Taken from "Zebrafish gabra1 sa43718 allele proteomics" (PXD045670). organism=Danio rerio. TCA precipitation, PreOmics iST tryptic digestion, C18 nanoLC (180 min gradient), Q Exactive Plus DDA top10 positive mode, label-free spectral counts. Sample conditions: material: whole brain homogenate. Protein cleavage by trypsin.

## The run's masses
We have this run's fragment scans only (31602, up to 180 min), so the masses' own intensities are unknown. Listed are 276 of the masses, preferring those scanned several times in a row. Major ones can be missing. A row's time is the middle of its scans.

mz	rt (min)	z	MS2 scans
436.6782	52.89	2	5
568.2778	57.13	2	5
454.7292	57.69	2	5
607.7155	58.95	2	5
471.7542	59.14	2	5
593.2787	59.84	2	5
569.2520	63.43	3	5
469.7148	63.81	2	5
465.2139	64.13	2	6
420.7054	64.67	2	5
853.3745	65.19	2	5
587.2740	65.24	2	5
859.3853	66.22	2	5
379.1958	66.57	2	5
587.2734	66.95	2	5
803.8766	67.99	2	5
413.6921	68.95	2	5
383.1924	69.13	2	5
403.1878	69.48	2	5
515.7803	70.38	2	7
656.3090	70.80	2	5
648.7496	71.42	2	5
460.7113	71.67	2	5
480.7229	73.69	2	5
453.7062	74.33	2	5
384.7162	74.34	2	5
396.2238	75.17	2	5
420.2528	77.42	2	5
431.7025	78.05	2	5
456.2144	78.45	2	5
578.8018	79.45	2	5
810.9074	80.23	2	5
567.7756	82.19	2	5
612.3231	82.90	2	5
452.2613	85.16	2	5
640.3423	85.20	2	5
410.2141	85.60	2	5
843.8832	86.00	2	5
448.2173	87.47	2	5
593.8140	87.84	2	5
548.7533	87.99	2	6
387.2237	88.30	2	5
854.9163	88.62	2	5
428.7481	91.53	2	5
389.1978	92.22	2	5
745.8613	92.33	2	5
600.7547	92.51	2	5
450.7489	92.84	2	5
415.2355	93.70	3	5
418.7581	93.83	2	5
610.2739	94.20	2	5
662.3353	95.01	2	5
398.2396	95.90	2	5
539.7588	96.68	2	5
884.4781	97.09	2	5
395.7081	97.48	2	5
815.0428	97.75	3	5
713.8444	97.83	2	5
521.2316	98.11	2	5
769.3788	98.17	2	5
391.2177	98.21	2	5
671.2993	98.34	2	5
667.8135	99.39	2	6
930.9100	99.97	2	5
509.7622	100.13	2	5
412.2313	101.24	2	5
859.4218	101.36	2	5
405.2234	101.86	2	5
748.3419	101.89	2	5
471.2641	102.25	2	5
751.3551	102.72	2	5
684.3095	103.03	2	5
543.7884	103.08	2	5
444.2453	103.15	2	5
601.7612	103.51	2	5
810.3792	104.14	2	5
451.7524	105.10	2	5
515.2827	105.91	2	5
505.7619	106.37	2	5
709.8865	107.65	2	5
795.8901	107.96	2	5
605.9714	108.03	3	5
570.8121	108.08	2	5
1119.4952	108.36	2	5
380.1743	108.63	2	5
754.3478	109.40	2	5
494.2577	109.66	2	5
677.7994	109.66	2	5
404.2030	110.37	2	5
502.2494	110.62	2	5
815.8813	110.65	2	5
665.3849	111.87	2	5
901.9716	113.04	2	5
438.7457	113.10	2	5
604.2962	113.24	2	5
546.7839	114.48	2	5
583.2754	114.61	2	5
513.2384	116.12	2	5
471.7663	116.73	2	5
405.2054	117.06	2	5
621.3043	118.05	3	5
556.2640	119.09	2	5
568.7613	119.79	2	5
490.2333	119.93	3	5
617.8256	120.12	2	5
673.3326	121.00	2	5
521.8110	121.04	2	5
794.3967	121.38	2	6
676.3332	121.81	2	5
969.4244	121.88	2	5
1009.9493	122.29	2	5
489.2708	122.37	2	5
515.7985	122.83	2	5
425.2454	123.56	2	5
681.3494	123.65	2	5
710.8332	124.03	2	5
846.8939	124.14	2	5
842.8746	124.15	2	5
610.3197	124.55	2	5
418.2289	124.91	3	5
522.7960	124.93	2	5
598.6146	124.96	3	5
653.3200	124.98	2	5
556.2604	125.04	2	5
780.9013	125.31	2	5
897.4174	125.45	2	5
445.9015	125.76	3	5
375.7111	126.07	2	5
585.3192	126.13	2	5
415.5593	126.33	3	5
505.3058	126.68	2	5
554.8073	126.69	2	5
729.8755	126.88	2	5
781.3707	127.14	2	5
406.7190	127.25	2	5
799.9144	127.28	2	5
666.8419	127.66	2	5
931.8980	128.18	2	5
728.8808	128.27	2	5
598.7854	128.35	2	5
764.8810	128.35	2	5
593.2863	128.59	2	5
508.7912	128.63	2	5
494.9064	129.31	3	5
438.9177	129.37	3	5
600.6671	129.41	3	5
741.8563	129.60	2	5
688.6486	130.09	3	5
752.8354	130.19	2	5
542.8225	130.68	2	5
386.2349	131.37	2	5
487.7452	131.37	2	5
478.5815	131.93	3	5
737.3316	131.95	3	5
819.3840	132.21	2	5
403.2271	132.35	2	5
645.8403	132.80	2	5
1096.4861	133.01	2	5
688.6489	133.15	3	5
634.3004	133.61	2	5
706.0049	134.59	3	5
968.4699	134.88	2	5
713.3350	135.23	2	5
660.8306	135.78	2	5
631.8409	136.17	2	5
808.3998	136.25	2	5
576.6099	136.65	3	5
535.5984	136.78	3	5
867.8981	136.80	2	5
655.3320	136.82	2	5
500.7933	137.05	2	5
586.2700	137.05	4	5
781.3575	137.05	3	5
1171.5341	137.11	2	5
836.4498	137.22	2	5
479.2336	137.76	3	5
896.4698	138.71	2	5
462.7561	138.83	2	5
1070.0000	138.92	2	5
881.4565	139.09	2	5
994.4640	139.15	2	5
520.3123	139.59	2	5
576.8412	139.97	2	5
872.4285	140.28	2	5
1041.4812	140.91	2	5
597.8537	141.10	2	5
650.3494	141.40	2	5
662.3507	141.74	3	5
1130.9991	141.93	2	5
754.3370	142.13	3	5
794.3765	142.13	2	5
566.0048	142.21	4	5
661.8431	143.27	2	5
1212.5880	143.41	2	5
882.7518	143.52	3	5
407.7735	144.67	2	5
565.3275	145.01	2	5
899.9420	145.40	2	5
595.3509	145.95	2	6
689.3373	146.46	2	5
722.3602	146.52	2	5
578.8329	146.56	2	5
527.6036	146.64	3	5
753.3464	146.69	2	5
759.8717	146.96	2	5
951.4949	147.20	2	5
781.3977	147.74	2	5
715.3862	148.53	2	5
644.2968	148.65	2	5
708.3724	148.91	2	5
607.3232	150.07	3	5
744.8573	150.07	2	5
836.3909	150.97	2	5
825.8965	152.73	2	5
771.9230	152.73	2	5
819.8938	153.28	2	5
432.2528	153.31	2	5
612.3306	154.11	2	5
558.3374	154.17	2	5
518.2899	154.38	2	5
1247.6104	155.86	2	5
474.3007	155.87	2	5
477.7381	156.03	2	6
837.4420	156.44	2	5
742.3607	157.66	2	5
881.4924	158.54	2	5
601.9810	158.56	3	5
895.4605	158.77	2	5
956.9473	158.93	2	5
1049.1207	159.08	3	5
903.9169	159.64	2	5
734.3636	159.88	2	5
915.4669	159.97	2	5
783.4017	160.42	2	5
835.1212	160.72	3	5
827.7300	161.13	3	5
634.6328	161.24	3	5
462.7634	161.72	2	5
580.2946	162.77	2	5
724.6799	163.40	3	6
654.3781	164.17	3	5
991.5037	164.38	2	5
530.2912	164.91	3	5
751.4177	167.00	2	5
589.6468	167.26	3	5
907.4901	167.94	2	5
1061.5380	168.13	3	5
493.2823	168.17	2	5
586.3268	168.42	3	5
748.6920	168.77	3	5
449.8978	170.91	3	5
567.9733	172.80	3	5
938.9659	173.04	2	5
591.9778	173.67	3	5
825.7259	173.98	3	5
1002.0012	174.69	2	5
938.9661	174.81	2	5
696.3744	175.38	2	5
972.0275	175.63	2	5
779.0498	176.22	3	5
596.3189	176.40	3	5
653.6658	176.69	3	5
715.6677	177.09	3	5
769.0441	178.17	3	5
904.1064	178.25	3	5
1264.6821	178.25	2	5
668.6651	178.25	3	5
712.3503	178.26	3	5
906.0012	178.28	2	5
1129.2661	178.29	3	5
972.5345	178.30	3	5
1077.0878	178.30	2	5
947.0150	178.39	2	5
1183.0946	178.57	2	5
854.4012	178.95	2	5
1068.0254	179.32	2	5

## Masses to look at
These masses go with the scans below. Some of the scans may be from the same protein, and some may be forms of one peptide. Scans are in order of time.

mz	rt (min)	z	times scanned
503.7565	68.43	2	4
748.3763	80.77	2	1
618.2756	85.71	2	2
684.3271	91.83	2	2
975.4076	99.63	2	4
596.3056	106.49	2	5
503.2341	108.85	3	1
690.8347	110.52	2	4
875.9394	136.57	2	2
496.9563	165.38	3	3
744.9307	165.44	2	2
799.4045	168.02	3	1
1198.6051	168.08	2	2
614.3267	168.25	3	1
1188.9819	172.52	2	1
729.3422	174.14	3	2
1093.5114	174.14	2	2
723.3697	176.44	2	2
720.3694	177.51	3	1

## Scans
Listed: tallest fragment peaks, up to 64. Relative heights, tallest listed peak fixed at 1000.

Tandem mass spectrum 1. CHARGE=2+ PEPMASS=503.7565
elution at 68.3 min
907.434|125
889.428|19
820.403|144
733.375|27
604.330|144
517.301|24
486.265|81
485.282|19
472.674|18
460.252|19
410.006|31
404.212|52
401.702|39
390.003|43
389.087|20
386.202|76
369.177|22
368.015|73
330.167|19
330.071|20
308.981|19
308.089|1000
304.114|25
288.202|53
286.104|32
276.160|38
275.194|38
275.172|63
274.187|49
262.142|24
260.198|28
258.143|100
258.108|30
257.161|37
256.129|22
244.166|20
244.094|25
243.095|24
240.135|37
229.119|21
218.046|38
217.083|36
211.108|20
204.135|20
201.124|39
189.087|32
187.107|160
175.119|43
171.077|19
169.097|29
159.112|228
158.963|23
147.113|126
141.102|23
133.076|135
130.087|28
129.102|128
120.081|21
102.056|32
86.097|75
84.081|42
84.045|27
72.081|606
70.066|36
First choice: VSSESIEQK 0.99
Protein: Eukaryotic translation initiation factor 3 subunit L (eif3l, Q7T2A5)
Assigned peaks:
m/z 72.081: immonium V
m/z 84.045: immonium E-H2O
m/z 84.081: immonium K-NH3
m/z 86.097: immonium L/I
m/z 102.056: immonium E
m/z 129.102: y1-H2O
m/z 130.087: y1-NH3
m/z 147.113: y1
m/z 159.112: a2
m/z 169.097: b2-H2O
m/z 187.107: b2
m/z 189.087: SE-CO internal
m/z 201.124: SI internal
m/z 217.083: SE internal
m/z 256.129: b3-H2O
m/z 257.161: y2-H2O
m/z 258.108: EQ internal
m/z 258.143: y2-NH3
m/z 275.172: y2
m/z 286.104: SSE-H2O internal
m/z 304.114: SSE internal
m/z 330.167: ESI internal
m/z 386.202: y3-H2O
m/z 401.702: y7-H2O^2
m/z 404.212: y3
m/z 517.301: y4
m/z 604.330: y5
m/z 733.375: y6
m/z 820.403: y7
m/z 889.428: y8-H2O
m/z 907.434: y8

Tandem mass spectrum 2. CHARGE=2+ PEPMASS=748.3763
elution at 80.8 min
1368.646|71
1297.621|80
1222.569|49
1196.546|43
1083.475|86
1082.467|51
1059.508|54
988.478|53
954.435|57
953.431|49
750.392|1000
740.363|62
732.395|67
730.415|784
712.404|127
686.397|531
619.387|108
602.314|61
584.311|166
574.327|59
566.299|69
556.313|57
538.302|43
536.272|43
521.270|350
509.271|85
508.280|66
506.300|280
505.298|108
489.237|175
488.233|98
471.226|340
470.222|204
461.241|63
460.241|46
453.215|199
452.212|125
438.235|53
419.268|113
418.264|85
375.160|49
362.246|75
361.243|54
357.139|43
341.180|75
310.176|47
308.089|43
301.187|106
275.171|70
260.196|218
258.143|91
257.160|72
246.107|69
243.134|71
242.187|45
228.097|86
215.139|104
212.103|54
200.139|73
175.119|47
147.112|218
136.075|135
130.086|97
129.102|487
First choice: KATIENSQDAYQK 0.90
Protein: 14-3-3 protein theta (ywhaqb, Q803M8)
Assigned peaks:
m/z 129.102: y1-H2O
m/z 130.086: y1-NH3
m/z 136.075: immonium Y
m/z 147.112: y1
m/z 200.139: b2
m/z 257.160: y2-H2O
m/z 258.143: y2-NH3
m/z 275.171: y2
m/z 301.187: b3
m/z 438.235: y3
m/z 509.271: y4
m/z 953.431: y8
m/z 954.435: y8 isotope
m/z 1082.467: y9

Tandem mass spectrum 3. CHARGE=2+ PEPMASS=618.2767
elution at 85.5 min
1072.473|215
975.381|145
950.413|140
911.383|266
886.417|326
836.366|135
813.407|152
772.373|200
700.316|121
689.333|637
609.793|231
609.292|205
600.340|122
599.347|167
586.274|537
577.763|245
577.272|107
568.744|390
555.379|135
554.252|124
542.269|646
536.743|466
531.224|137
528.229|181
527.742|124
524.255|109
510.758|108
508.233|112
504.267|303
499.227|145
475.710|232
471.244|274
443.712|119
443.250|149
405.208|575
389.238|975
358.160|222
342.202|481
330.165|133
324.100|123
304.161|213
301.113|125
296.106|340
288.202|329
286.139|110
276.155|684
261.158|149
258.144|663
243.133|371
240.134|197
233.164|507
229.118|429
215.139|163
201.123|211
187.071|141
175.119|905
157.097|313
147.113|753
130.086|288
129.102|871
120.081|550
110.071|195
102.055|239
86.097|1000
First choice: VGENM[Oxidation]FHTER 0.99
Protein: NADH dehydrogenase [ubiquinone] 1 alpha subcomplex subunit 13 (ndufa13, Q6PC49)
Assigned peaks:
m/z 102.055: immonium E
m/z 110.071: immonium H
m/z 120.081: immonium F
m/z 129.102: a2
m/z 157.097: b2
m/z 175.119: y1
m/z 258.144: a3
m/z 286.139: b3
m/z 301.113: GEN internal
m/z 304.161: y2
m/z 405.208: y3
m/z 443.712: y7-CH4SO^2
m/z 475.710: y7^2
m/z 524.255: y4-H2O
m/z 531.224: b9^2
m/z 536.743: y9-CH4SO^2
m/z 542.269: y4
m/z 568.744: y9^2
m/z 586.274: precursor-CH4SO^2
m/z 689.333: y5
m/z 772.373: y6-CH4SO
m/z 836.366: y6
m/z 886.417: y7-CH4SO
m/z 950.413: y7
m/z 1072.473: y9-CH4SO

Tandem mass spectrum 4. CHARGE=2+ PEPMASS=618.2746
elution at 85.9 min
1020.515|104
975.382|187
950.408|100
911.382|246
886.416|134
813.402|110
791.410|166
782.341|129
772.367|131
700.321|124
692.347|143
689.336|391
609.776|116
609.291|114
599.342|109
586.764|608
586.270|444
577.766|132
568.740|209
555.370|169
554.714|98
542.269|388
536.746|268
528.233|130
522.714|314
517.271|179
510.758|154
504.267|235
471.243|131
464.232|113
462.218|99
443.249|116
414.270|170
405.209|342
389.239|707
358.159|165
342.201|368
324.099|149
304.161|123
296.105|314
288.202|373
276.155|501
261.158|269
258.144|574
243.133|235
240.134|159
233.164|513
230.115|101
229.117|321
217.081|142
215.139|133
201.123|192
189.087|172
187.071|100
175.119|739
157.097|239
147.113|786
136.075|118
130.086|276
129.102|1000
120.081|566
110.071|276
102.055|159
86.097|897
The same precursor as scan 3 and at about the same time. The peaks in common include scan 3's b2, y1, y2, y3, y4, y5, y7 and y9^2.
First choice: VGENM[Oxidation]FHTER 0.90
Protein: NADH dehydrogenase [ubiquinone] 1 alpha subcomplex subunit 13 (ndufa13, Q6PC49)
Assigned peaks:
m/z 102.055: immonium E
m/z 110.071: immonium H
m/z 120.081: immonium F
m/z 129.102: a2
m/z 157.097: b2
m/z 175.119: y1
m/z 258.144: a3
m/z 304.161: y2
m/z 405.209: y3
m/z 536.746: y9-CH4SO^2
m/z 542.269: y4
m/z 568.740: y9^2
m/z 689.336: y5
m/z 772.367: y6-CH4SO
m/z 886.416: y7-CH4SO
m/z 950.408: y7

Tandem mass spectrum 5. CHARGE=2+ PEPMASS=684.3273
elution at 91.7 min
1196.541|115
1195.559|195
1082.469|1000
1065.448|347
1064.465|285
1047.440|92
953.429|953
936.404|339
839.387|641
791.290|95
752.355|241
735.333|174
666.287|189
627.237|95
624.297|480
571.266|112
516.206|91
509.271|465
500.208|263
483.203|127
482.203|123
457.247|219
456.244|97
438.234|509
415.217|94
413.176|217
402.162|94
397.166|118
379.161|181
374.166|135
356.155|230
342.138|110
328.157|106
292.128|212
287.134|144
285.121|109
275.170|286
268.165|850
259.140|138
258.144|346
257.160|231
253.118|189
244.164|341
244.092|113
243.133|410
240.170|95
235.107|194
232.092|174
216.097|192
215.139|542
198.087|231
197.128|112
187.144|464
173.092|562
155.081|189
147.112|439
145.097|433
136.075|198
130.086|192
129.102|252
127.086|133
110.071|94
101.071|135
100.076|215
Against scan 2, the neutral mass is about 128.10 Da lighter. The peaks in common include that scan's y1, y2, y3, y4, y8 and y9. Shifted by that mass: scan 2's b3 to 173.092 (b2 here).
First choice: ATIENSQDAYQK 0.99
Protein: 14-3-3 protein theta (ywhaqb, Q803M8)
Assigned peaks:
m/z 101.071: immonium Q
m/z 129.102: y1-H2O
m/z 130.086: y1-NH3
m/z 136.075: immonium Y
m/z 145.097: a2
m/z 147.112: y1
m/z 155.081: b2-H2O
m/z 173.092: b2
m/z 187.144: TI-CO internal
m/z 197.128: TI-H2O internal
m/z 198.087: SQ-H2O internal
m/z 215.139: TI internal
m/z 216.097: SQ internal
m/z 235.107: AY internal
m/z 243.133: IE internal
m/z 244.092: EN internal
m/z 257.160: y2-H2O
m/z 258.144: y2-NH3
m/z 268.165: b3-H2O
m/z 275.170: y2
m/z 292.128: YQ internal
m/z 402.162: SQDA internal
m/z 415.217: b4
m/z 438.234: y3
m/z 509.271: y4
m/z 624.297: y5
m/z 735.333: y6-NH3
m/z 752.355: y6
m/z 839.387: y7
m/z 936.404: y8-NH3
m/z 953.429: y8
m/z 1064.465: y9-H2O
m/z 1065.448: y9-NH3
m/z 1082.469: y9
m/z 1195.559: y10

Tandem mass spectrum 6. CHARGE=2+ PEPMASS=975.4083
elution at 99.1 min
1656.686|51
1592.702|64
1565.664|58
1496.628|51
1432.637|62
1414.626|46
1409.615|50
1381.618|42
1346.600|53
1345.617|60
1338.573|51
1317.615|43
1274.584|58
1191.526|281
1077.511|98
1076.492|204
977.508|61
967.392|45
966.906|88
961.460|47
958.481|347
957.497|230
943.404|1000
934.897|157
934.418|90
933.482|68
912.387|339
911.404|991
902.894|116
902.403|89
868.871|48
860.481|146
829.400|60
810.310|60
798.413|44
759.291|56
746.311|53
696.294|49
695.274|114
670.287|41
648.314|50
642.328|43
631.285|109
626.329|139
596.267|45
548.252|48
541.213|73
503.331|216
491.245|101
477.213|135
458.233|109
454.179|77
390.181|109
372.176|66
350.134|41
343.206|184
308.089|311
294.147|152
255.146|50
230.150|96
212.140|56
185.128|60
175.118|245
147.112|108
First choice: LAEQAERYDDM[Oxidation]ASC[Carbamidomethyl]M[Oxidation]K 0.99
Protein: 14-3-3 protein theta (ywhaqb, Q803M8)
Assigned peaks:
m/z 147.112: y1
m/z 185.128: b2
m/z 230.150: y2-CH4SO
m/z 294.147: y2
m/z 390.181: y3-CH4SO
m/z 454.179: y3
m/z 477.213: y4-CH4SO
m/z 541.213: y4
m/z 548.252: y5-CH4SO
m/z 596.267: b10^2
m/z 696.294: b12-H2O^2
m/z 759.291: y6
m/z 798.413: b7
m/z 810.310: y13-NH3^2
m/z 933.482: a8
m/z 943.404: precursor-CH4SO^2
m/z 961.460: b8
m/z 966.906: precursor-NH3^2
m/z 1076.492: b9
m/z 1191.526: b10
m/z 1338.573: b11
m/z 1409.615: b12
m/z 1432.637: b13-CH4SO
m/z 1496.628: b13
m/z 1656.686: b14

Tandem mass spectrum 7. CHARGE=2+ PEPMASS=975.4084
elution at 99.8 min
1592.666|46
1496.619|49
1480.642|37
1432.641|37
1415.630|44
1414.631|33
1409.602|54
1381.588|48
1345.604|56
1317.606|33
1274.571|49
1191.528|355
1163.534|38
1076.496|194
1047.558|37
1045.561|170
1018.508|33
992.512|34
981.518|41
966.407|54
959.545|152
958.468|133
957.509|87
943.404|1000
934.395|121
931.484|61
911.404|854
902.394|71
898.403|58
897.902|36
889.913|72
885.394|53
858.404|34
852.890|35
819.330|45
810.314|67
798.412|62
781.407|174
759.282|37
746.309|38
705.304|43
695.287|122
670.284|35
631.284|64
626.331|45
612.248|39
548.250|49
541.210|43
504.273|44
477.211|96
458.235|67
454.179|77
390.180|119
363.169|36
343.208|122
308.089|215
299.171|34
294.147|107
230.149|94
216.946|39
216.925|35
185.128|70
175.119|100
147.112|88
Same precursor as scan 6. Recurring here: that scan's b10, b12, b13, y1, y2, y3, y4 and y6.
First choice: LAEQAERYDDM[Oxidation]ASC[Carbamidomethyl]M[Oxidation]K 0.99
Protein: 14-3-3 protein theta (ywhaqb, Q803M8)
Assigned peaks:
m/z 147.112: y1
m/z 185.128: b2
m/z 230.149: y2-CH4SO
m/z 294.147: y2
m/z 390.180: y3-CH4SO
m/z 454.179: y3
m/z 477.211: y4-CH4SO
m/z 541.210: y4
m/z 548.250: y5-CH4SO
m/z 612.248: y5
m/z 695.287: y6-CH4SO
m/z 705.304: b12^2
m/z 759.282: y6
m/z 798.412: b7
m/z 810.314: y13-NH3^2
m/z 943.404: precursor-CH4SO^2
m/z 966.407: precursor-H2O^2
m/z 1076.496: b9
m/z 1163.534: a10
m/z 1191.528: b10
m/z 1274.571: b11-CH4SO
m/z 1345.604: b12-CH4SO
m/z 1409.602: b12
m/z 1432.641: b13-CH4SO
m/z 1496.619: b13
m/z 1592.666: b14-CH4SO

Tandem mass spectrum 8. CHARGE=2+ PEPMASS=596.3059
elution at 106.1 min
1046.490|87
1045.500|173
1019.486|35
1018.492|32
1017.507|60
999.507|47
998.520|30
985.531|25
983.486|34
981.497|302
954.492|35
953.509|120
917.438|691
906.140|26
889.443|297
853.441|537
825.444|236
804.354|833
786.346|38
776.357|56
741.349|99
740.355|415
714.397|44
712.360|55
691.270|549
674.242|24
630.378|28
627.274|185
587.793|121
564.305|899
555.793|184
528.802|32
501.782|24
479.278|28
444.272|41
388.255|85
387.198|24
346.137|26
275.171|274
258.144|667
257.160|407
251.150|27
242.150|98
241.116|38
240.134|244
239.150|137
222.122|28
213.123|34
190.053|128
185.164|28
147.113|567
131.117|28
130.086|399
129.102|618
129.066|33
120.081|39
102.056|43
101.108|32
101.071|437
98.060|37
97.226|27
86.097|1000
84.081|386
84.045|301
First choice: [Acetyl]-M[Oxidation]DRTELIQK 0.99
Protein: 14-3-3 protein theta (ywhaqb, Q803M8)
Assigned peaks:
m/z 84.045: immonium E-H2O
m/z 84.081: immonium K-NH3
m/z 86.097: immonium L/I
m/z 101.071: immonium Q
m/z 101.108: immonium K
m/z 102.056: immonium E
m/z 129.102: y1-H2O
m/z 130.086: y1-NH3
m/z 147.113: y1
m/z 190.053: b1
m/z 242.150: IQ internal
m/z 257.160: y2-H2O
m/z 258.144: y2-NH3
m/z 275.171: y2
m/z 346.137: b5^2
m/z 387.198: RTE internal
m/z 388.255: y3
m/z 444.272: y7^2
m/z 501.782: y8^2
m/z 564.305: precursor-CH4SO^2
m/z 587.793: precursor-NH3^2
m/z 627.274: b5-CH4SO
m/z 630.378: y5
m/z 674.242: b5-NH3
m/z 691.270: b5
m/z 714.397: y6-NH3
m/z 740.355: b6-CH4SO
m/z 776.357: a6
m/z 786.346: b6-H2O
m/z 804.354: b6
m/z 853.441: b7-CH4SO
m/z 889.443: a7
m/z 917.438: b7
m/z 981.497: b8-CH4SO
m/z 985.531: y8-NH3
m/z 1017.507: a8
m/z 1045.500: b8

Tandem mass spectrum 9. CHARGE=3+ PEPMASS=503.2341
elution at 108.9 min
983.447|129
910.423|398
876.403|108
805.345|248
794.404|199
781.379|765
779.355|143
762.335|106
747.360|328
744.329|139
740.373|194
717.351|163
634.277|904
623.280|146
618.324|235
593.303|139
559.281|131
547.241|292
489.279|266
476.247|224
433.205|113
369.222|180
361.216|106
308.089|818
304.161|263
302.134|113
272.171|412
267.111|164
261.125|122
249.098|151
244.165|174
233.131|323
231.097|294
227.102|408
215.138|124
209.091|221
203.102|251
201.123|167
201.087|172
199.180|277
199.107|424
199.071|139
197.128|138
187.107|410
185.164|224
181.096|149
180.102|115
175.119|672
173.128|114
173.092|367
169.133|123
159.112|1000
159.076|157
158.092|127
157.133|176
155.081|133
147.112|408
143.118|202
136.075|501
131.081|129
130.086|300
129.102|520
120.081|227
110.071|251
First choice: SVTEAGSELSNEER 0.99
Protein: 14-3-3 protein theta (ywhaqb, Q803M8)
Assigned peaks:
m/z 158.092: y1-NH3
m/z 159.112: a2
m/z 175.119: y1
m/z 187.107: b2
m/z 302.134: TEA internal
m/z 304.161: y2
m/z 433.205: y3
m/z 547.241: y4
m/z 634.277: y5
m/z 747.360: y6
m/z 876.403: y7

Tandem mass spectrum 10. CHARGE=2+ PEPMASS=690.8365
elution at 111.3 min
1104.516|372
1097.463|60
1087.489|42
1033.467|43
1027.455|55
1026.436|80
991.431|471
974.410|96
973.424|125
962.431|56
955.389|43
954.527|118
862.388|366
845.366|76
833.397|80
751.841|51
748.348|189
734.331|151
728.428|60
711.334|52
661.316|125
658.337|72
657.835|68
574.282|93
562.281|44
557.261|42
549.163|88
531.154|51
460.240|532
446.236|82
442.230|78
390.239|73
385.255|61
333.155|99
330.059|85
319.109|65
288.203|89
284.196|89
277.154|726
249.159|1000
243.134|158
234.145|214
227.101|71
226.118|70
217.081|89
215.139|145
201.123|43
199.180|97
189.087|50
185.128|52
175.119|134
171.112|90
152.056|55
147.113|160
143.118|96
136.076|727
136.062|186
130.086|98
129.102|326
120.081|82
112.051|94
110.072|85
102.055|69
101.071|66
First choice: YLIENSSNPESK 0.99
Protein: 14-3-3 protein theta (ywhaqb, Q803M8)
Assigned peaks:
m/z 102.055: immonium E
m/z 129.102: y1-H2O
m/z 130.086: y1-NH3
m/z 136.076: immonium Y
m/z 147.113: y1
m/z 189.087: ES-CO internal
m/z 215.139: IE-CO internal
m/z 217.081: ES internal
m/z 227.101: PE internal
m/z 234.145: y2
m/z 243.134: IE internal
m/z 249.159: a2
m/z 277.154: b2
m/z 390.239: b3
m/z 442.230: y4-H2O
m/z 460.240: y4
m/z 557.261: y5-NH3
m/z 574.282: y5
m/z 661.316: y6
m/z 748.348: y7
m/z 845.366: y8-NH3
m/z 862.388: y8
m/z 973.424: y9-H2O
m/z 974.410: y9-NH3
m/z 991.431: y9
m/z 1087.489: y10-NH3
m/z 1104.516: y10

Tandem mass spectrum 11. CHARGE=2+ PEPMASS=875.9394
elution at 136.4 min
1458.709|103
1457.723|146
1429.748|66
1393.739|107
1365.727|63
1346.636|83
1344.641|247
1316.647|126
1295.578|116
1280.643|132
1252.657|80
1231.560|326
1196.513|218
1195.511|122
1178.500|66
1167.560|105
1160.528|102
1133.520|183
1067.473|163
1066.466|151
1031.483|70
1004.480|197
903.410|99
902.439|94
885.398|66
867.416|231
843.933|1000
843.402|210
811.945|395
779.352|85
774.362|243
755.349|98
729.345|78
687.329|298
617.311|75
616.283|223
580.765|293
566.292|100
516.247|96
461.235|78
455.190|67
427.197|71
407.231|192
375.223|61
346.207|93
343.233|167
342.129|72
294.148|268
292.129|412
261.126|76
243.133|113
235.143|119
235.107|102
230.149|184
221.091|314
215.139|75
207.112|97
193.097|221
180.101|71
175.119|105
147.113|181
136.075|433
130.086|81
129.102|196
First choice: M[Oxidation]LRENLEEEAILM[Oxidation]K 0.99
Protein: NADH dehydrogenase [ubiquinone] 1 alpha subcomplex subunit 13 (ndufa13, Q6PC49)
Assigned peaks:
m/z 129.102: y1-H2O
m/z 130.086: y1-NH3
m/z 147.113: y1
m/z 230.149: y2-CH4SO
m/z 261.126: b2
m/z 294.148: y2
m/z 343.233: y3-CH4SO
m/z 407.231: y3
m/z 516.247: b8^2
m/z 580.765: b9^2
m/z 616.283: b10^2
m/z 843.933: precursor-CH4SO^2
m/z 867.416: precursor-NH3^2
m/z 902.439: b7
m/z 1031.483: b8
m/z 1160.528: b9
m/z 1167.560: b10-CH4SO
m/z 1231.560: b10
m/z 1280.643: b11-CH4SO
m/z 1316.647: y11-H2O
m/z 1344.641: b11
m/z 1393.739: b12-CH4SO
m/z 1457.723: b12
Probable second peptide in the scan: GYAYVEYESPEDAQK, 2+, precursor 874.89. Ions: b2 221.091, b3 292.129, y3 346.207, b4 455.190, y4 461.235, y6 687.329, y7 774.362, y9 1066.466, y10 1195.511

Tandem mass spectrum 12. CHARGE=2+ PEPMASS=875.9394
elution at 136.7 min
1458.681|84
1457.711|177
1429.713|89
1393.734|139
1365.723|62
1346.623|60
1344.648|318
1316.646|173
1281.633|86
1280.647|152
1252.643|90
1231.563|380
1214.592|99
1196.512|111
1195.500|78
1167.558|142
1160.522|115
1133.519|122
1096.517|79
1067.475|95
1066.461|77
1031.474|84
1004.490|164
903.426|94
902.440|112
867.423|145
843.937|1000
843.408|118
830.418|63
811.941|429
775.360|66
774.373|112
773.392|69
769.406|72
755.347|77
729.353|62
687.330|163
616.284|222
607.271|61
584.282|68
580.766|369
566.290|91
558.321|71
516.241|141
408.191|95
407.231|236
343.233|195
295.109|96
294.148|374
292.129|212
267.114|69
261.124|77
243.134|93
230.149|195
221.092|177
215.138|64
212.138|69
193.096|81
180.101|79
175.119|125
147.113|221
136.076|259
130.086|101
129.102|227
Same precursor as scan 11 and at about the same time. Recurring here: scan 11's b9^2, b10, b10^2, b11, b12, y1, y2 and y3.
First choice: M[Oxidation]LRENLEEEAILM[Oxidation]K 0.99
Protein: NADH dehydrogenase [ubiquinone] 1 alpha subcomplex subunit 13 (ndufa13, Q6PC49)
Assigned peaks:
m/z 129.102: y1-H2O
m/z 130.086: y1-NH3
m/z 147.113: y1
m/z 230.149: y2-CH4SO
m/z 261.124: b2
m/z 294.148: y2
m/z 343.233: y3-CH4SO
m/z 407.231: y3
m/z 516.241: b8^2
m/z 580.766: b9^2
m/z 607.271: b10-H2O^2
m/z 616.284: b10^2
m/z 773.392: b6
m/z 843.937: precursor-CH4SO^2
m/z 867.423: precursor-NH3^2
m/z 902.440: b7
m/z 1031.474: b8
m/z 1160.522: b9
m/z 1167.558: b10-CH4SO
m/z 1231.563: b10
m/z 1280.647: b11-CH4SO
m/z 1316.646: y11-H2O
m/z 1344.648: b11
m/z 1393.734: b12-CH4SO
m/z 1457.711: b12

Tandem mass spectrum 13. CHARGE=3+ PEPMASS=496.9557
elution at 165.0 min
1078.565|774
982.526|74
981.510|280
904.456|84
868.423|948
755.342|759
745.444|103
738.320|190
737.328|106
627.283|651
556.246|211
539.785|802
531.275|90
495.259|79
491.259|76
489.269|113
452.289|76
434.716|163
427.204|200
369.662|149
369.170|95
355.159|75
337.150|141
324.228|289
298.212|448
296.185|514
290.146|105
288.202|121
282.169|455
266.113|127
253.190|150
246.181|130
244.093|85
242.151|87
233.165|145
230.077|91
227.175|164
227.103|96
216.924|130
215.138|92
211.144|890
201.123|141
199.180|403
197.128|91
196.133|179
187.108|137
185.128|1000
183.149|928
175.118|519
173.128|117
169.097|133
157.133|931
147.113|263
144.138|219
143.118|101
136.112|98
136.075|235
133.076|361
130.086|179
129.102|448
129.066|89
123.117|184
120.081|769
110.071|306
First choice: IALLPLLQAEHDR 0.99
Protein: NADH dehydrogenase [ubiquinone] 1 alpha subcomplex subunit 13 (ndufa13, Q6PC49)
Assigned peaks:
m/z 110.071: immonium H
m/z 157.133: a2
m/z 175.118: y1
m/z 183.149: LP-CO internal
m/z 185.128: b2
m/z 199.180: LL-CO internal
m/z 211.144: LP internal
m/z 227.175: LL internal
m/z 242.151: LQ internal
m/z 290.146: y2
m/z 298.212: b3
m/z 324.228: LLP internal
m/z 369.170: y6-H2O^2
m/z 369.662: y6-NH3^2
m/z 427.204: y3
m/z 434.716: y7^2
m/z 452.289: PLLQ internal
m/z 491.259: y8^2
m/z 531.275: y9-NH3^2
m/z 539.785: y9^2
m/z 556.246: y4
m/z 627.283: y5
m/z 737.328: y6-H2O
m/z 738.320: y6-NH3
m/z 755.342: y6
m/z 868.423: y7
m/z 981.510: y8
m/z 1078.565: y9

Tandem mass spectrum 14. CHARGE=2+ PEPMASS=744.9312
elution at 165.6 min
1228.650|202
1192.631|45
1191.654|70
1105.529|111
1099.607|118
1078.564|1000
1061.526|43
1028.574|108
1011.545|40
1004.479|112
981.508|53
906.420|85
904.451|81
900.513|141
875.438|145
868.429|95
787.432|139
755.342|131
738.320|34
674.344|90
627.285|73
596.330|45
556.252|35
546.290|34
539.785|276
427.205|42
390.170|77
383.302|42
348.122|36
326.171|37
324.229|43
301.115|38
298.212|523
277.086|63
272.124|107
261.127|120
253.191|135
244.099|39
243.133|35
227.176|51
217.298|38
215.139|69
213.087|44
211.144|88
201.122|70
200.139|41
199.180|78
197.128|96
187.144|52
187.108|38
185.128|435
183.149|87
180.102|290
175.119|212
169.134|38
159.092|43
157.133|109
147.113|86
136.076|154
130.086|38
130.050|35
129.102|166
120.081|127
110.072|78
The same neutral mass as scan 13, in a different charge state. Recurring here: scan 13's y3, y4, y5, y6, y7, y8, y9 and y9^2.
First choice: IALLPLLQAEHDR 0.99
Protein: NADH dehydrogenase [ubiquinone] 1 alpha subcomplex subunit 13 (ndufa13, Q6PC49)
Assigned peaks:
m/z 110.072: immonium H
m/z 157.133: a2
m/z 175.119: y1
m/z 183.149: LP-CO internal
m/z 185.128: b2
m/z 199.180: LL-CO internal
m/z 211.144: LP internal
m/z 227.176: LL internal
m/z 298.212: b3
m/z 324.229: LLP internal
m/z 427.205: y3
m/z 539.785: y9^2
m/z 556.252: y4
m/z 596.330: y10^2
m/z 627.285: y5
m/z 738.320: y6-NH3
m/z 755.342: y6
m/z 868.429: y7
m/z 981.508: y8
m/z 1061.526: y9-NH3
m/z 1078.564: y9
m/z 1191.654: y10

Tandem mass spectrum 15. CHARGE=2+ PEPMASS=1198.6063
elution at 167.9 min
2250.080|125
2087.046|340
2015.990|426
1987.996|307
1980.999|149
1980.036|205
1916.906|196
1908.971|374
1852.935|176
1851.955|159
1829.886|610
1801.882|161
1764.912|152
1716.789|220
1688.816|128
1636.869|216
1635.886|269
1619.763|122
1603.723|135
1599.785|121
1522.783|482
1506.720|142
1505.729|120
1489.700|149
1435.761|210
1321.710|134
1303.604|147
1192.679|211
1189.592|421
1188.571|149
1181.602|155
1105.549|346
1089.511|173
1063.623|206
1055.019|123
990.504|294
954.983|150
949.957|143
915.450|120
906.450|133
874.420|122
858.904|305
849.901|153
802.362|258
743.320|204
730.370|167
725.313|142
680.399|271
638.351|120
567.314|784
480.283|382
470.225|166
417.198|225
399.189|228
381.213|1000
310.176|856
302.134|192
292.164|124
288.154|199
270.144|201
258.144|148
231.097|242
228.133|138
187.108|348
Against scan 9, the neutral mass is about 888.52 Da heavier. The peaks in common include that scan's b2. Moved by the same mass: scan 9's y1 to 1063.623 (y9 here), y2 to 1192.679 (y10 here), y3 to 1321.710 (y11 here), y4 to 1435.761 (y12 here), y5 to 1522.783 (y13 here).
First choice: SVTEAGSELSNEERNLLSVAYK 0.99
Protein: 14-3-3 protein theta (ywhaqb, Q803M8)
Assigned peaks:
m/z 187.108: b2
m/z 228.133: NL internal
m/z 231.097: TE internal
m/z 258.144: SVA internal
m/z 270.144: b3-H2O
m/z 288.154: b3
m/z 292.164: y2-H2O
m/z 302.134: TEA internal
m/z 310.176: y2
m/z 381.213: y3
m/z 399.189: b4-H2O
m/z 417.198: b4
m/z 470.225: b5-H2O
m/z 480.283: y4
m/z 567.314: y5
m/z 680.399: y6
m/z 743.320: b8-H2O
m/z 802.362: b15^2
m/z 849.901: b16-H2O^2
m/z 858.904: b16^2
m/z 874.420: b9
m/z 906.450: b17-H2O^2
m/z 915.450: b17^2
m/z 949.957: b18-H2O^2
m/z 954.983: y17^2
m/z 990.504: y18^2
m/z 1055.019: y19^2
m/z 1063.623: y9
m/z 1105.549: y20^2
m/z 1189.592: precursor-H2O^2
m/z 1192.679: y10
m/z 1321.710: y11
m/z 1435.761: y12
m/z 1489.700: b14
m/z 1522.783: y13
m/z 1603.723: b15
m/z 1635.886: y14
m/z 1688.816: a16
m/z 1716.789: b16
m/z 1764.912: y15
m/z 1801.882: a17
m/z 1829.886: b17
m/z 1851.955: y16
m/z 1908.971: y17
m/z 1916.906: b18
m/z 1987.996: a19
m/z 2015.990: b19
m/z 2087.046: b20
m/z 2250.080: b21

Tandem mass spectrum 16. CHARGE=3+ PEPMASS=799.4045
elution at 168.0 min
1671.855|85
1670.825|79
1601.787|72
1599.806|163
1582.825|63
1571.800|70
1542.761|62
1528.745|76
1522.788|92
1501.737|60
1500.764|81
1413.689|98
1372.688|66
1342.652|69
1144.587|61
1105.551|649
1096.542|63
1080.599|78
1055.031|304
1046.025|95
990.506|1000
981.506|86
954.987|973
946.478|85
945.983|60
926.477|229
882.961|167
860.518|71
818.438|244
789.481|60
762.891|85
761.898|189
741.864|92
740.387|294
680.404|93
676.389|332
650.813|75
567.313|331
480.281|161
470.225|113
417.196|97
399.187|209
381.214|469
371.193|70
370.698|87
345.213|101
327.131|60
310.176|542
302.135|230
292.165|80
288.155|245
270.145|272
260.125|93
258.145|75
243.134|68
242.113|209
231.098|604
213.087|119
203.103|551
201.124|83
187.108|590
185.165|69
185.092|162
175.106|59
Same neutral mass as scan 15, in a different charge state and at about the same time. Recurring here: scan 15's y4, y5, y6, y13, y17^2, y18^2, y19^2 and y20^2.
First choice: SVTEAGSELSNEERNLLSVAYK 0.99
Protein: 14-3-3 protein theta (ywhaqb, Q803M8)
Assigned peaks:
m/z 187.108: b2
m/z 201.124: VT internal
m/z 203.103: TE-CO internal
m/z 213.087: TE-H2O internal
m/z 231.098: TE internal
m/z 243.134: EL internal
m/z 258.145: SVA internal
m/z 270.145: b3-H2O
m/z 288.155: b3
m/z 292.165: y2-H2O
m/z 302.135: TEA internal
m/z 310.176: y2
m/z 381.214: y3
m/z 399.187: b4-H2O
m/z 417.196: b4
m/z 470.225: b5-H2O
m/z 480.281: y4
m/z 567.313: y5
m/z 680.404: y6
m/z 761.898: y13^2
m/z 818.438: y14^2
m/z 882.961: y15^2
m/z 926.477: y16^2
m/z 945.983: y17-H2O^2
m/z 946.478: y17-NH3^2
m/z 954.987: y17^2
m/z 981.506: y18-H2O^2
m/z 990.506: y18^2
m/z 1046.025: y19-H2O^2
m/z 1055.031: y19^2
m/z 1096.542: y20-H2O^2
m/z 1105.551: y20^2
m/z 1522.788: y13

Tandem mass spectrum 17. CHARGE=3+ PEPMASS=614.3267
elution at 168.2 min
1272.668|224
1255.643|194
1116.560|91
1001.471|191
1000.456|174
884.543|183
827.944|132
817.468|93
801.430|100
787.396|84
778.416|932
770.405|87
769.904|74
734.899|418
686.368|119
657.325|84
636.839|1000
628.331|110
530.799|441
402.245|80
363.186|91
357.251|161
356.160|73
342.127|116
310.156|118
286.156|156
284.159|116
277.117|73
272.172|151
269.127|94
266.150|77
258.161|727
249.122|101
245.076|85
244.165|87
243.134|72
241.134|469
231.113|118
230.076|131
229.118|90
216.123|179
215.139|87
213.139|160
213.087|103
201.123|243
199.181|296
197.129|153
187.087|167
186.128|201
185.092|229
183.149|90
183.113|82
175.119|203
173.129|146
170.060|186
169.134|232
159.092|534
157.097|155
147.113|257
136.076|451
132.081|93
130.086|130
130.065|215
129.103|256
First choice: WVSPVPDELYNLRPR 0.99
Protein: NADH dehydrogenase [ubiquinone] 1 alpha subcomplex subunit 13 (ndufa13, Q6PC49)
Assigned peaks:
m/z 136.076: immonium Y
m/z 157.097: SP-CO internal
m/z 159.092: immonium W
m/z 169.134: PV-CO internal
m/z 175.119: y1
m/z 185.092: SP internal
m/z 197.129: PV internal
m/z 213.087: PD internal
m/z 215.139: EL-CO internal
m/z 243.134: EL internal
m/z 245.076: DE internal
m/z 258.161: a2
m/z 266.150: VSP-H2O internal
m/z 272.172: y2
m/z 284.159: VSP internal
m/z 286.156: b2
m/z 342.127: PDE internal
m/z 530.799: y8^2
m/z 628.331: y10-NH3^2
m/z 636.839: y10^2
m/z 686.368: y11^2
m/z 734.899: y12^2
m/z 769.904: y13-NH3^2
m/z 770.405: y13-NH3^2 isotope
m/z 778.416: y13^2
m/z 801.430: y6-NH3
m/z 827.944: y14^2
m/z 1255.643: y10-NH3
m/z 1272.668: y10

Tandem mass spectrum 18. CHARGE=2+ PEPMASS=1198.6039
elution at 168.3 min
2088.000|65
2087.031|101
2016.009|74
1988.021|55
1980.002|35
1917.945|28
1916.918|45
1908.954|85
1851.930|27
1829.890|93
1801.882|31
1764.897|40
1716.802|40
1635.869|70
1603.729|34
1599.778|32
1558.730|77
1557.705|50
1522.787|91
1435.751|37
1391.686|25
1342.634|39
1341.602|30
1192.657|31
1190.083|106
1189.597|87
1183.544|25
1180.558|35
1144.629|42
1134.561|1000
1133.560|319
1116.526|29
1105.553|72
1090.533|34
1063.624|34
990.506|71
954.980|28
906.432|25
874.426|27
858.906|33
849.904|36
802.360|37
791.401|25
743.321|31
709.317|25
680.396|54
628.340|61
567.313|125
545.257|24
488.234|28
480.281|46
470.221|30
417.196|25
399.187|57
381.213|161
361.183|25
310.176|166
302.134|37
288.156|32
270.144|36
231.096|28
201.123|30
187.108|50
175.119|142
Same neutral mass as scan 16, at another charge and at about the same time. Recurring here: that scan's y3, y4, y5, y6, y13, y17^2, y18^2 and y20^2.
First choice: SVTEAGSELSNEERNLLSVAYK 0.99
Protein: 14-3-3 protein theta (ywhaqb, Q803M8)
Assigned peaks:
m/z 187.108: b2
m/z 201.123: VT internal
m/z 231.096: TE internal
m/z 270.144: b3-H2O
m/z 288.156: b3
m/z 302.134: TEA internal
m/z 310.176: y2
m/z 381.213: y3
m/z 399.187: b4-H2O
m/z 417.196: b4
m/z 470.221: b5-H2O
m/z 480.281: y4
m/z 488.234: b5
m/z 545.257: b6
m/z 567.313: y5
m/z 680.396: y6
m/z 743.321: b8-H2O
m/z 802.360: b15^2
m/z 849.904: b16-H2O^2
m/z 858.906: b16^2
m/z 874.426: b9
m/z 906.432: b17-H2O^2
m/z 954.980: y17^2
m/z 990.506: y18^2
m/z 1063.624: y9
m/z 1105.553: y20^2
m/z 1189.597: precursor-H2O^2
m/z 1190.083: precursor-NH3^2
m/z 1192.657: y10
m/z 1435.751: y12
m/z 1522.787: y13
m/z 1603.729: b15
m/z 1635.869: y14
m/z 1716.802: b16
m/z 1764.897: y15
m/z 1801.882: a17
m/z 1829.890: b17
m/z 1851.930: y16
m/z 1908.954: y17
m/z 1916.918: b18
m/z 1980.002: y18
m/z 2016.009: b19
m/z 2087.031: b20

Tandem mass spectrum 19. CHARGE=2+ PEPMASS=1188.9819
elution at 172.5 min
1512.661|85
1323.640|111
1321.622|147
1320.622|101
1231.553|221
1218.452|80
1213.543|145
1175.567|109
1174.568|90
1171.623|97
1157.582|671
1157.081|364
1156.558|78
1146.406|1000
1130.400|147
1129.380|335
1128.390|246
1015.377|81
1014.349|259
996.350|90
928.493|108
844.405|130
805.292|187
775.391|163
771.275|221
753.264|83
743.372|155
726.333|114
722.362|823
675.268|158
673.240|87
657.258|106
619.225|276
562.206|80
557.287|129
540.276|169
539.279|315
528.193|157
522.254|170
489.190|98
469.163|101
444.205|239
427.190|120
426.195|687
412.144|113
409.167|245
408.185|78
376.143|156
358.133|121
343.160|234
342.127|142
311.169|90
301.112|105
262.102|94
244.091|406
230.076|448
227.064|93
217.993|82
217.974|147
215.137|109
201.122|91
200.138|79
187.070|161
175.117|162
First choice: DNLTLWTSDNAPDEGEGGEGGEN 0.90
Protein: 14-3-3 protein theta (ywhaqb, Q803M8)
Assigned peaks:
m/z 187.070: EG internal
m/z 215.137: LT internal
m/z 230.076: b2
m/z 244.091: y2-H2O
m/z 262.102: y2
m/z 301.112: y3-H2O
m/z 342.127: PDE internal
m/z 343.160: b3
m/z 358.133: y4-H2O
m/z 376.143: y4
m/z 426.195: b4-H2O
m/z 444.205: b4
m/z 528.193: PDEGE internal
m/z 539.279: b5-H2O
m/z 557.287: b5
m/z 562.206: y6
m/z 619.225: y7
m/z 726.333: b6-NH3
m/z 743.372: b6
m/z 805.292: y9
m/z 844.405: b7
m/z 1128.390: y12-H2O
m/z 1129.380: y12-NH3
m/z 1146.406: y12
m/z 1213.543: b11-H2O
m/z 1231.553: b11

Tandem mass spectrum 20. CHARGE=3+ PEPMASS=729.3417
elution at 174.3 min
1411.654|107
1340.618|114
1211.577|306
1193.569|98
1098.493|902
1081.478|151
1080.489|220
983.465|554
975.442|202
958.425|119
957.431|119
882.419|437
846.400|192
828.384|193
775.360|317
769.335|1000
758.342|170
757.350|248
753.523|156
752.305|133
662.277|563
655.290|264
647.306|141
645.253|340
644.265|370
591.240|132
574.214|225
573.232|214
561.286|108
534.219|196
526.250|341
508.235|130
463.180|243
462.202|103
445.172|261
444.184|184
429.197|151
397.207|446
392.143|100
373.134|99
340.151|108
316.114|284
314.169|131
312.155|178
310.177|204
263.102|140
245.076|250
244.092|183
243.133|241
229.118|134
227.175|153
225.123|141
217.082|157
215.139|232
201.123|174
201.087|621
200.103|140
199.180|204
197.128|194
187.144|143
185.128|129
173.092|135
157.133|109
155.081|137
First choice: QAFDEAIAELDTLNEESYK 0.99
Protein: 14-3-3 protein theta (ywhaqb, Q803M8)
Assigned peaks:
m/z 157.133: AI-CO internal
m/z 173.092: EA-CO internal
m/z 185.128: AI internal
m/z 187.144: TL-CO internal
m/z 197.128: TL-H2O internal
m/z 200.103: b2
m/z 201.087: EA internal
m/z 201.123: LD-CO internal
m/z 215.139: TL internal
m/z 217.082: DT internal
m/z 225.123: EL-H2O internal
m/z 229.118: LD internal
m/z 243.133: EL internal
m/z 244.092: NE internal
m/z 245.076: DE internal
m/z 263.102: FD internal
m/z 310.177: y2
m/z 314.169: EAI internal
m/z 316.114: DEA internal
m/z 373.134: NEE internal
m/z 392.143: FDE internal
m/z 397.207: y3
m/z 429.197: DEAI internal
m/z 444.184: b4-H2O
m/z 445.172: b4-NH3
m/z 462.202: b4
m/z 463.180: AFDE internal
m/z 508.235: y4-H2O
m/z 526.250: y4
m/z 573.232: b5-H2O
m/z 574.214: b5-NH3
m/z 591.240: b5
m/z 644.265: b6-H2O
m/z 645.253: b6-NH3
m/z 655.290: y5
m/z 662.277: b6
m/z 752.305: y6-NH3
m/z 757.350: b7-H2O
m/z 769.335: y6
m/z 775.360: b7
m/z 828.384: b8-H2O
m/z 846.400: b8
m/z 882.419: y7
m/z 957.431: b9-H2O
m/z 975.442: b9
m/z 983.465: y8
m/z 1080.489: y9-H2O
m/z 1098.493: y9
m/z 1193.569: y10-H2O
m/z 1211.577: y10
m/z 1340.618: y11
m/z 1411.654: y12

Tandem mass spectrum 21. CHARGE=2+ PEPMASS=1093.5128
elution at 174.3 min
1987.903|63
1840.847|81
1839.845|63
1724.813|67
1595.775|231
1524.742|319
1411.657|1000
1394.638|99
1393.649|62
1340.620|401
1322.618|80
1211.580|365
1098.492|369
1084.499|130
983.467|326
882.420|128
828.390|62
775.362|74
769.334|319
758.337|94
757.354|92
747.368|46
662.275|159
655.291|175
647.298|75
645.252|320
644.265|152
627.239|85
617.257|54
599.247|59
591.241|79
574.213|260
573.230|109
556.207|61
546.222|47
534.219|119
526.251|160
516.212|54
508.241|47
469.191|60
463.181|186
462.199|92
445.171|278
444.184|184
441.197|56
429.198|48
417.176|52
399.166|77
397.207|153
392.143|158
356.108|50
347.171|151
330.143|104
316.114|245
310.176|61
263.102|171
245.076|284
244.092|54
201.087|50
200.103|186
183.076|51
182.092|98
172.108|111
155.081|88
Same neutral mass as scan 20, at another charge and at about the same time. Recurring here: that scan's y5, y6, y7, y8, y9, y10, y11 and y12.
First choice: QAFDEAIAELDTLNEESYK 0.99
Protein: 14-3-3 protein theta (ywhaqb, Q803M8)
Assigned peaks:
m/z 172.108: a2
m/z 182.092: b2-H2O
m/z 183.076: b2-NH3
m/z 200.103: b2
m/z 201.087: EA internal
m/z 244.092: NE internal
m/z 245.076: DE internal
m/z 263.102: FD internal
m/z 310.176: y2
m/z 316.114: DEA internal
m/z 330.143: b3-NH3
m/z 347.171: b3
m/z 392.143: FDE internal
m/z 397.207: y3
m/z 429.198: DEAI internal
m/z 444.184: b4-H2O
m/z 445.171: b4-NH3
m/z 462.199: b4
m/z 463.181: AFDE internal
m/z 508.241: y4-H2O
m/z 526.251: y4
m/z 573.230: b5-H2O
m/z 574.213: b5-NH3
m/z 591.241: b5
m/z 644.265: b6-H2O
m/z 645.252: b6-NH3
m/z 655.291: y5
m/z 662.275: b6
m/z 747.368: a7
m/z 757.354: b7-H2O
m/z 758.337: b7-NH3
m/z 769.334: y6
m/z 775.362: b7
m/z 828.390: b8-H2O
m/z 882.420: y7
m/z 983.467: y8
m/z 1084.499: precursor-H2O^2
m/z 1098.492: y9
m/z 1211.580: y10
m/z 1322.618: y11-H2O
m/z 1340.620: y11
m/z 1393.649: y12-H2O
m/z 1394.638: y12-NH3
m/z 1411.657: y12
m/z 1524.742: y13
m/z 1595.775: y14
m/z 1724.813: y15
m/z 1839.845: y16
m/z 1840.847: y16 isotope

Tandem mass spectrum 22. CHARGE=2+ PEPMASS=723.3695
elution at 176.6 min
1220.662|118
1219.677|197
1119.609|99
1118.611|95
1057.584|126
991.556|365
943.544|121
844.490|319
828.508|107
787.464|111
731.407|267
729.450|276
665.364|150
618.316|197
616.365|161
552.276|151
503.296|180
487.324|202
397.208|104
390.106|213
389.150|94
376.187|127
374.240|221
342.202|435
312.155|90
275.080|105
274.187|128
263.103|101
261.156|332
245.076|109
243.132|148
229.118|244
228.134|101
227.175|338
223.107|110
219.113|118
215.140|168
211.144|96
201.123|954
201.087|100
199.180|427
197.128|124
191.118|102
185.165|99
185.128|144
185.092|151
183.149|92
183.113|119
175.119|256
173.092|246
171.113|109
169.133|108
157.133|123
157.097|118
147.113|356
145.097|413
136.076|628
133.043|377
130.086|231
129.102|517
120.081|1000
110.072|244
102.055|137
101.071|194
First choice: DIC[Carbamidomethyl]NDVLELLNK 0.99
Protein: 14-3-3 protein theta (ywhaqb, Q803M8)
Assigned peaks:
m/z 102.055: immonium E
m/z 129.102: y1-H2O
m/z 130.086: y1-NH3
m/z 133.043: immonium C(cam)
m/z 147.113: y1
m/z 201.123: a2
m/z 229.118: b2
m/z 261.156: y2
m/z 342.202: VLE internal
m/z 374.240: y3
m/z 389.150: b3
m/z 390.106: C[Carbamidomethyl]ND internal
m/z 487.324: y4
m/z 616.365: y5
m/z 729.450: y6
m/z 943.544: y8
m/z 1057.584: y9

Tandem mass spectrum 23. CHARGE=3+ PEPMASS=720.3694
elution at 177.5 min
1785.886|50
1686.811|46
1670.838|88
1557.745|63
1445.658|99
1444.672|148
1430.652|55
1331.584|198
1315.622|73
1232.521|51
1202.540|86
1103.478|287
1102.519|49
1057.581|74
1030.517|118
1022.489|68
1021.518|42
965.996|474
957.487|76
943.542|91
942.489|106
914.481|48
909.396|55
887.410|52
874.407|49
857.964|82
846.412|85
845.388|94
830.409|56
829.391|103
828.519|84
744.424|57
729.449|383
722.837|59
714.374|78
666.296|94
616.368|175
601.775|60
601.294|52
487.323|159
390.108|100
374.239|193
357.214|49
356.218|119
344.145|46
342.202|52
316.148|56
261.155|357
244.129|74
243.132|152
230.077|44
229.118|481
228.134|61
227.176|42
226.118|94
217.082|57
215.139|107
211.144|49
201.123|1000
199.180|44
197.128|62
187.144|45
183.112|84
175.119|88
Compared with scan 22, this peptide measures about 713.36 Da heavier. Shared peaks include scan 22's y2, y3, y4, y5, y6, y8 and y9. Moved by the same mass: that scan's b2 to 942.489 (b8 here), b3 to 1102.519 (b9 here).
First choice: VESELRDIC[Carbamidomethyl]NDVLELLNK 0.99
Protein: 14-3-3 protein theta (ywhaqb, Q803M8)
Assigned peaks:
m/z 199.180: LL-CO internal
m/z 201.123: a2
m/z 215.139: EL-CO internal
m/z 217.082: ES internal
m/z 227.176: LL internal
m/z 228.134: LN internal
m/z 229.118: b2
m/z 230.077: ND internal
m/z 243.132: EL internal
m/z 244.129: y2-NH3
m/z 261.155: y2
m/z 316.148: b3
m/z 342.202: VLE internal
m/z 356.218: y6-H2O^2
m/z 357.214: y3-NH3
m/z 374.239: y3
m/z 390.108: C[Carbamidomethyl]ND internal
m/z 487.323: y4
m/z 616.368: y5
m/z 666.296: b11^2
m/z 714.374: b6
m/z 729.449: y6
m/z 828.519: y7
m/z 857.964: y14^2
m/z 942.489: b8
m/z 943.542: y8
m/z 957.487: y16-NH3^2
m/z 965.996: y16^2
m/z 1021.518: y17-H2O^2
m/z 1030.517: y17^2
m/z 1057.581: y9
m/z 1102.519: b9
m/z 1331.584: b11
m/z 1430.652: b12
m/z 1785.886: b15

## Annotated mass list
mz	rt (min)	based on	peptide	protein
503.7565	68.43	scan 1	VSSESIEQK	eif3l
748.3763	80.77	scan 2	KATIENSQDAYQK	ywhaqb
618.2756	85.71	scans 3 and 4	VGENM[Oxidation]FHTER	ndufa13
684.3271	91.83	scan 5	ATIENSQDAYQK	ywhaqb
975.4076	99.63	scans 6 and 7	LAEQAERYDDM[Oxidation]ASC[Carbamidomethyl]M[Oxidation]K	ywhaqb
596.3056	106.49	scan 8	[Acetyl]-M[Oxidation]DRTELIQK	ywhaqb
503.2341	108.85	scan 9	SVTEAGSELSNEER	ywhaqb
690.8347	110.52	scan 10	YLIENSSNPESK	ywhaqb
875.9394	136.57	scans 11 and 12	M[Oxidation]LRENLEEEAILM[Oxidation]K	ndufa13
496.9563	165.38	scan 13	IALLPLLQAEHDR	ndufa13
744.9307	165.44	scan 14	IALLPLLQAEHDR	ndufa13
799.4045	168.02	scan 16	SVTEAGSELSNEERNLLSVAYK	ywhaqb
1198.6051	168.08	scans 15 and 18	SVTEAGSELSNEERNLLSVAYK	ywhaqb
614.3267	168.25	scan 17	WVSPVPDELYNLRPR	ndufa13
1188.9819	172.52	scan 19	DNLTLWTSDNAPDEGEGGEGGEN	ywhaqb
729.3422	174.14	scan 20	QAFDEAIAELDTLNEESYK	ywhaqb
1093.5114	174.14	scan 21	QAFDEAIAELDTLNEESYK	ywhaqb
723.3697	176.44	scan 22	DIC[Carbamidomethyl]NDVLELLNK	ywhaqb
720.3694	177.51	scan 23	VESELRDIC[Carbamidomethyl]NDVLELLNK	ywhaqb

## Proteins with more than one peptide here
- Scans 2, 5, 6, 7, 8, 9, 10, 15, 16, 18, 19, 20, 21, 22 and 23: 11 peptides of 14-3-3 protein theta (ywhaqb, Q803M8). These scans cover residues 1-9, 12-49, 86-115, 139-151, 194-212 and 223-245 of its 245 residues.
- Scans 3, 4, 11, 12, 13, 14 and 17: 4 peptides of NADH dehydrogenase [ubiquinone] 1 alpha subcomplex subunit 13 (ndufa13, Q6PC49). These scans cover residues 69-81, 86-99 and 106-130 of its 144 residues.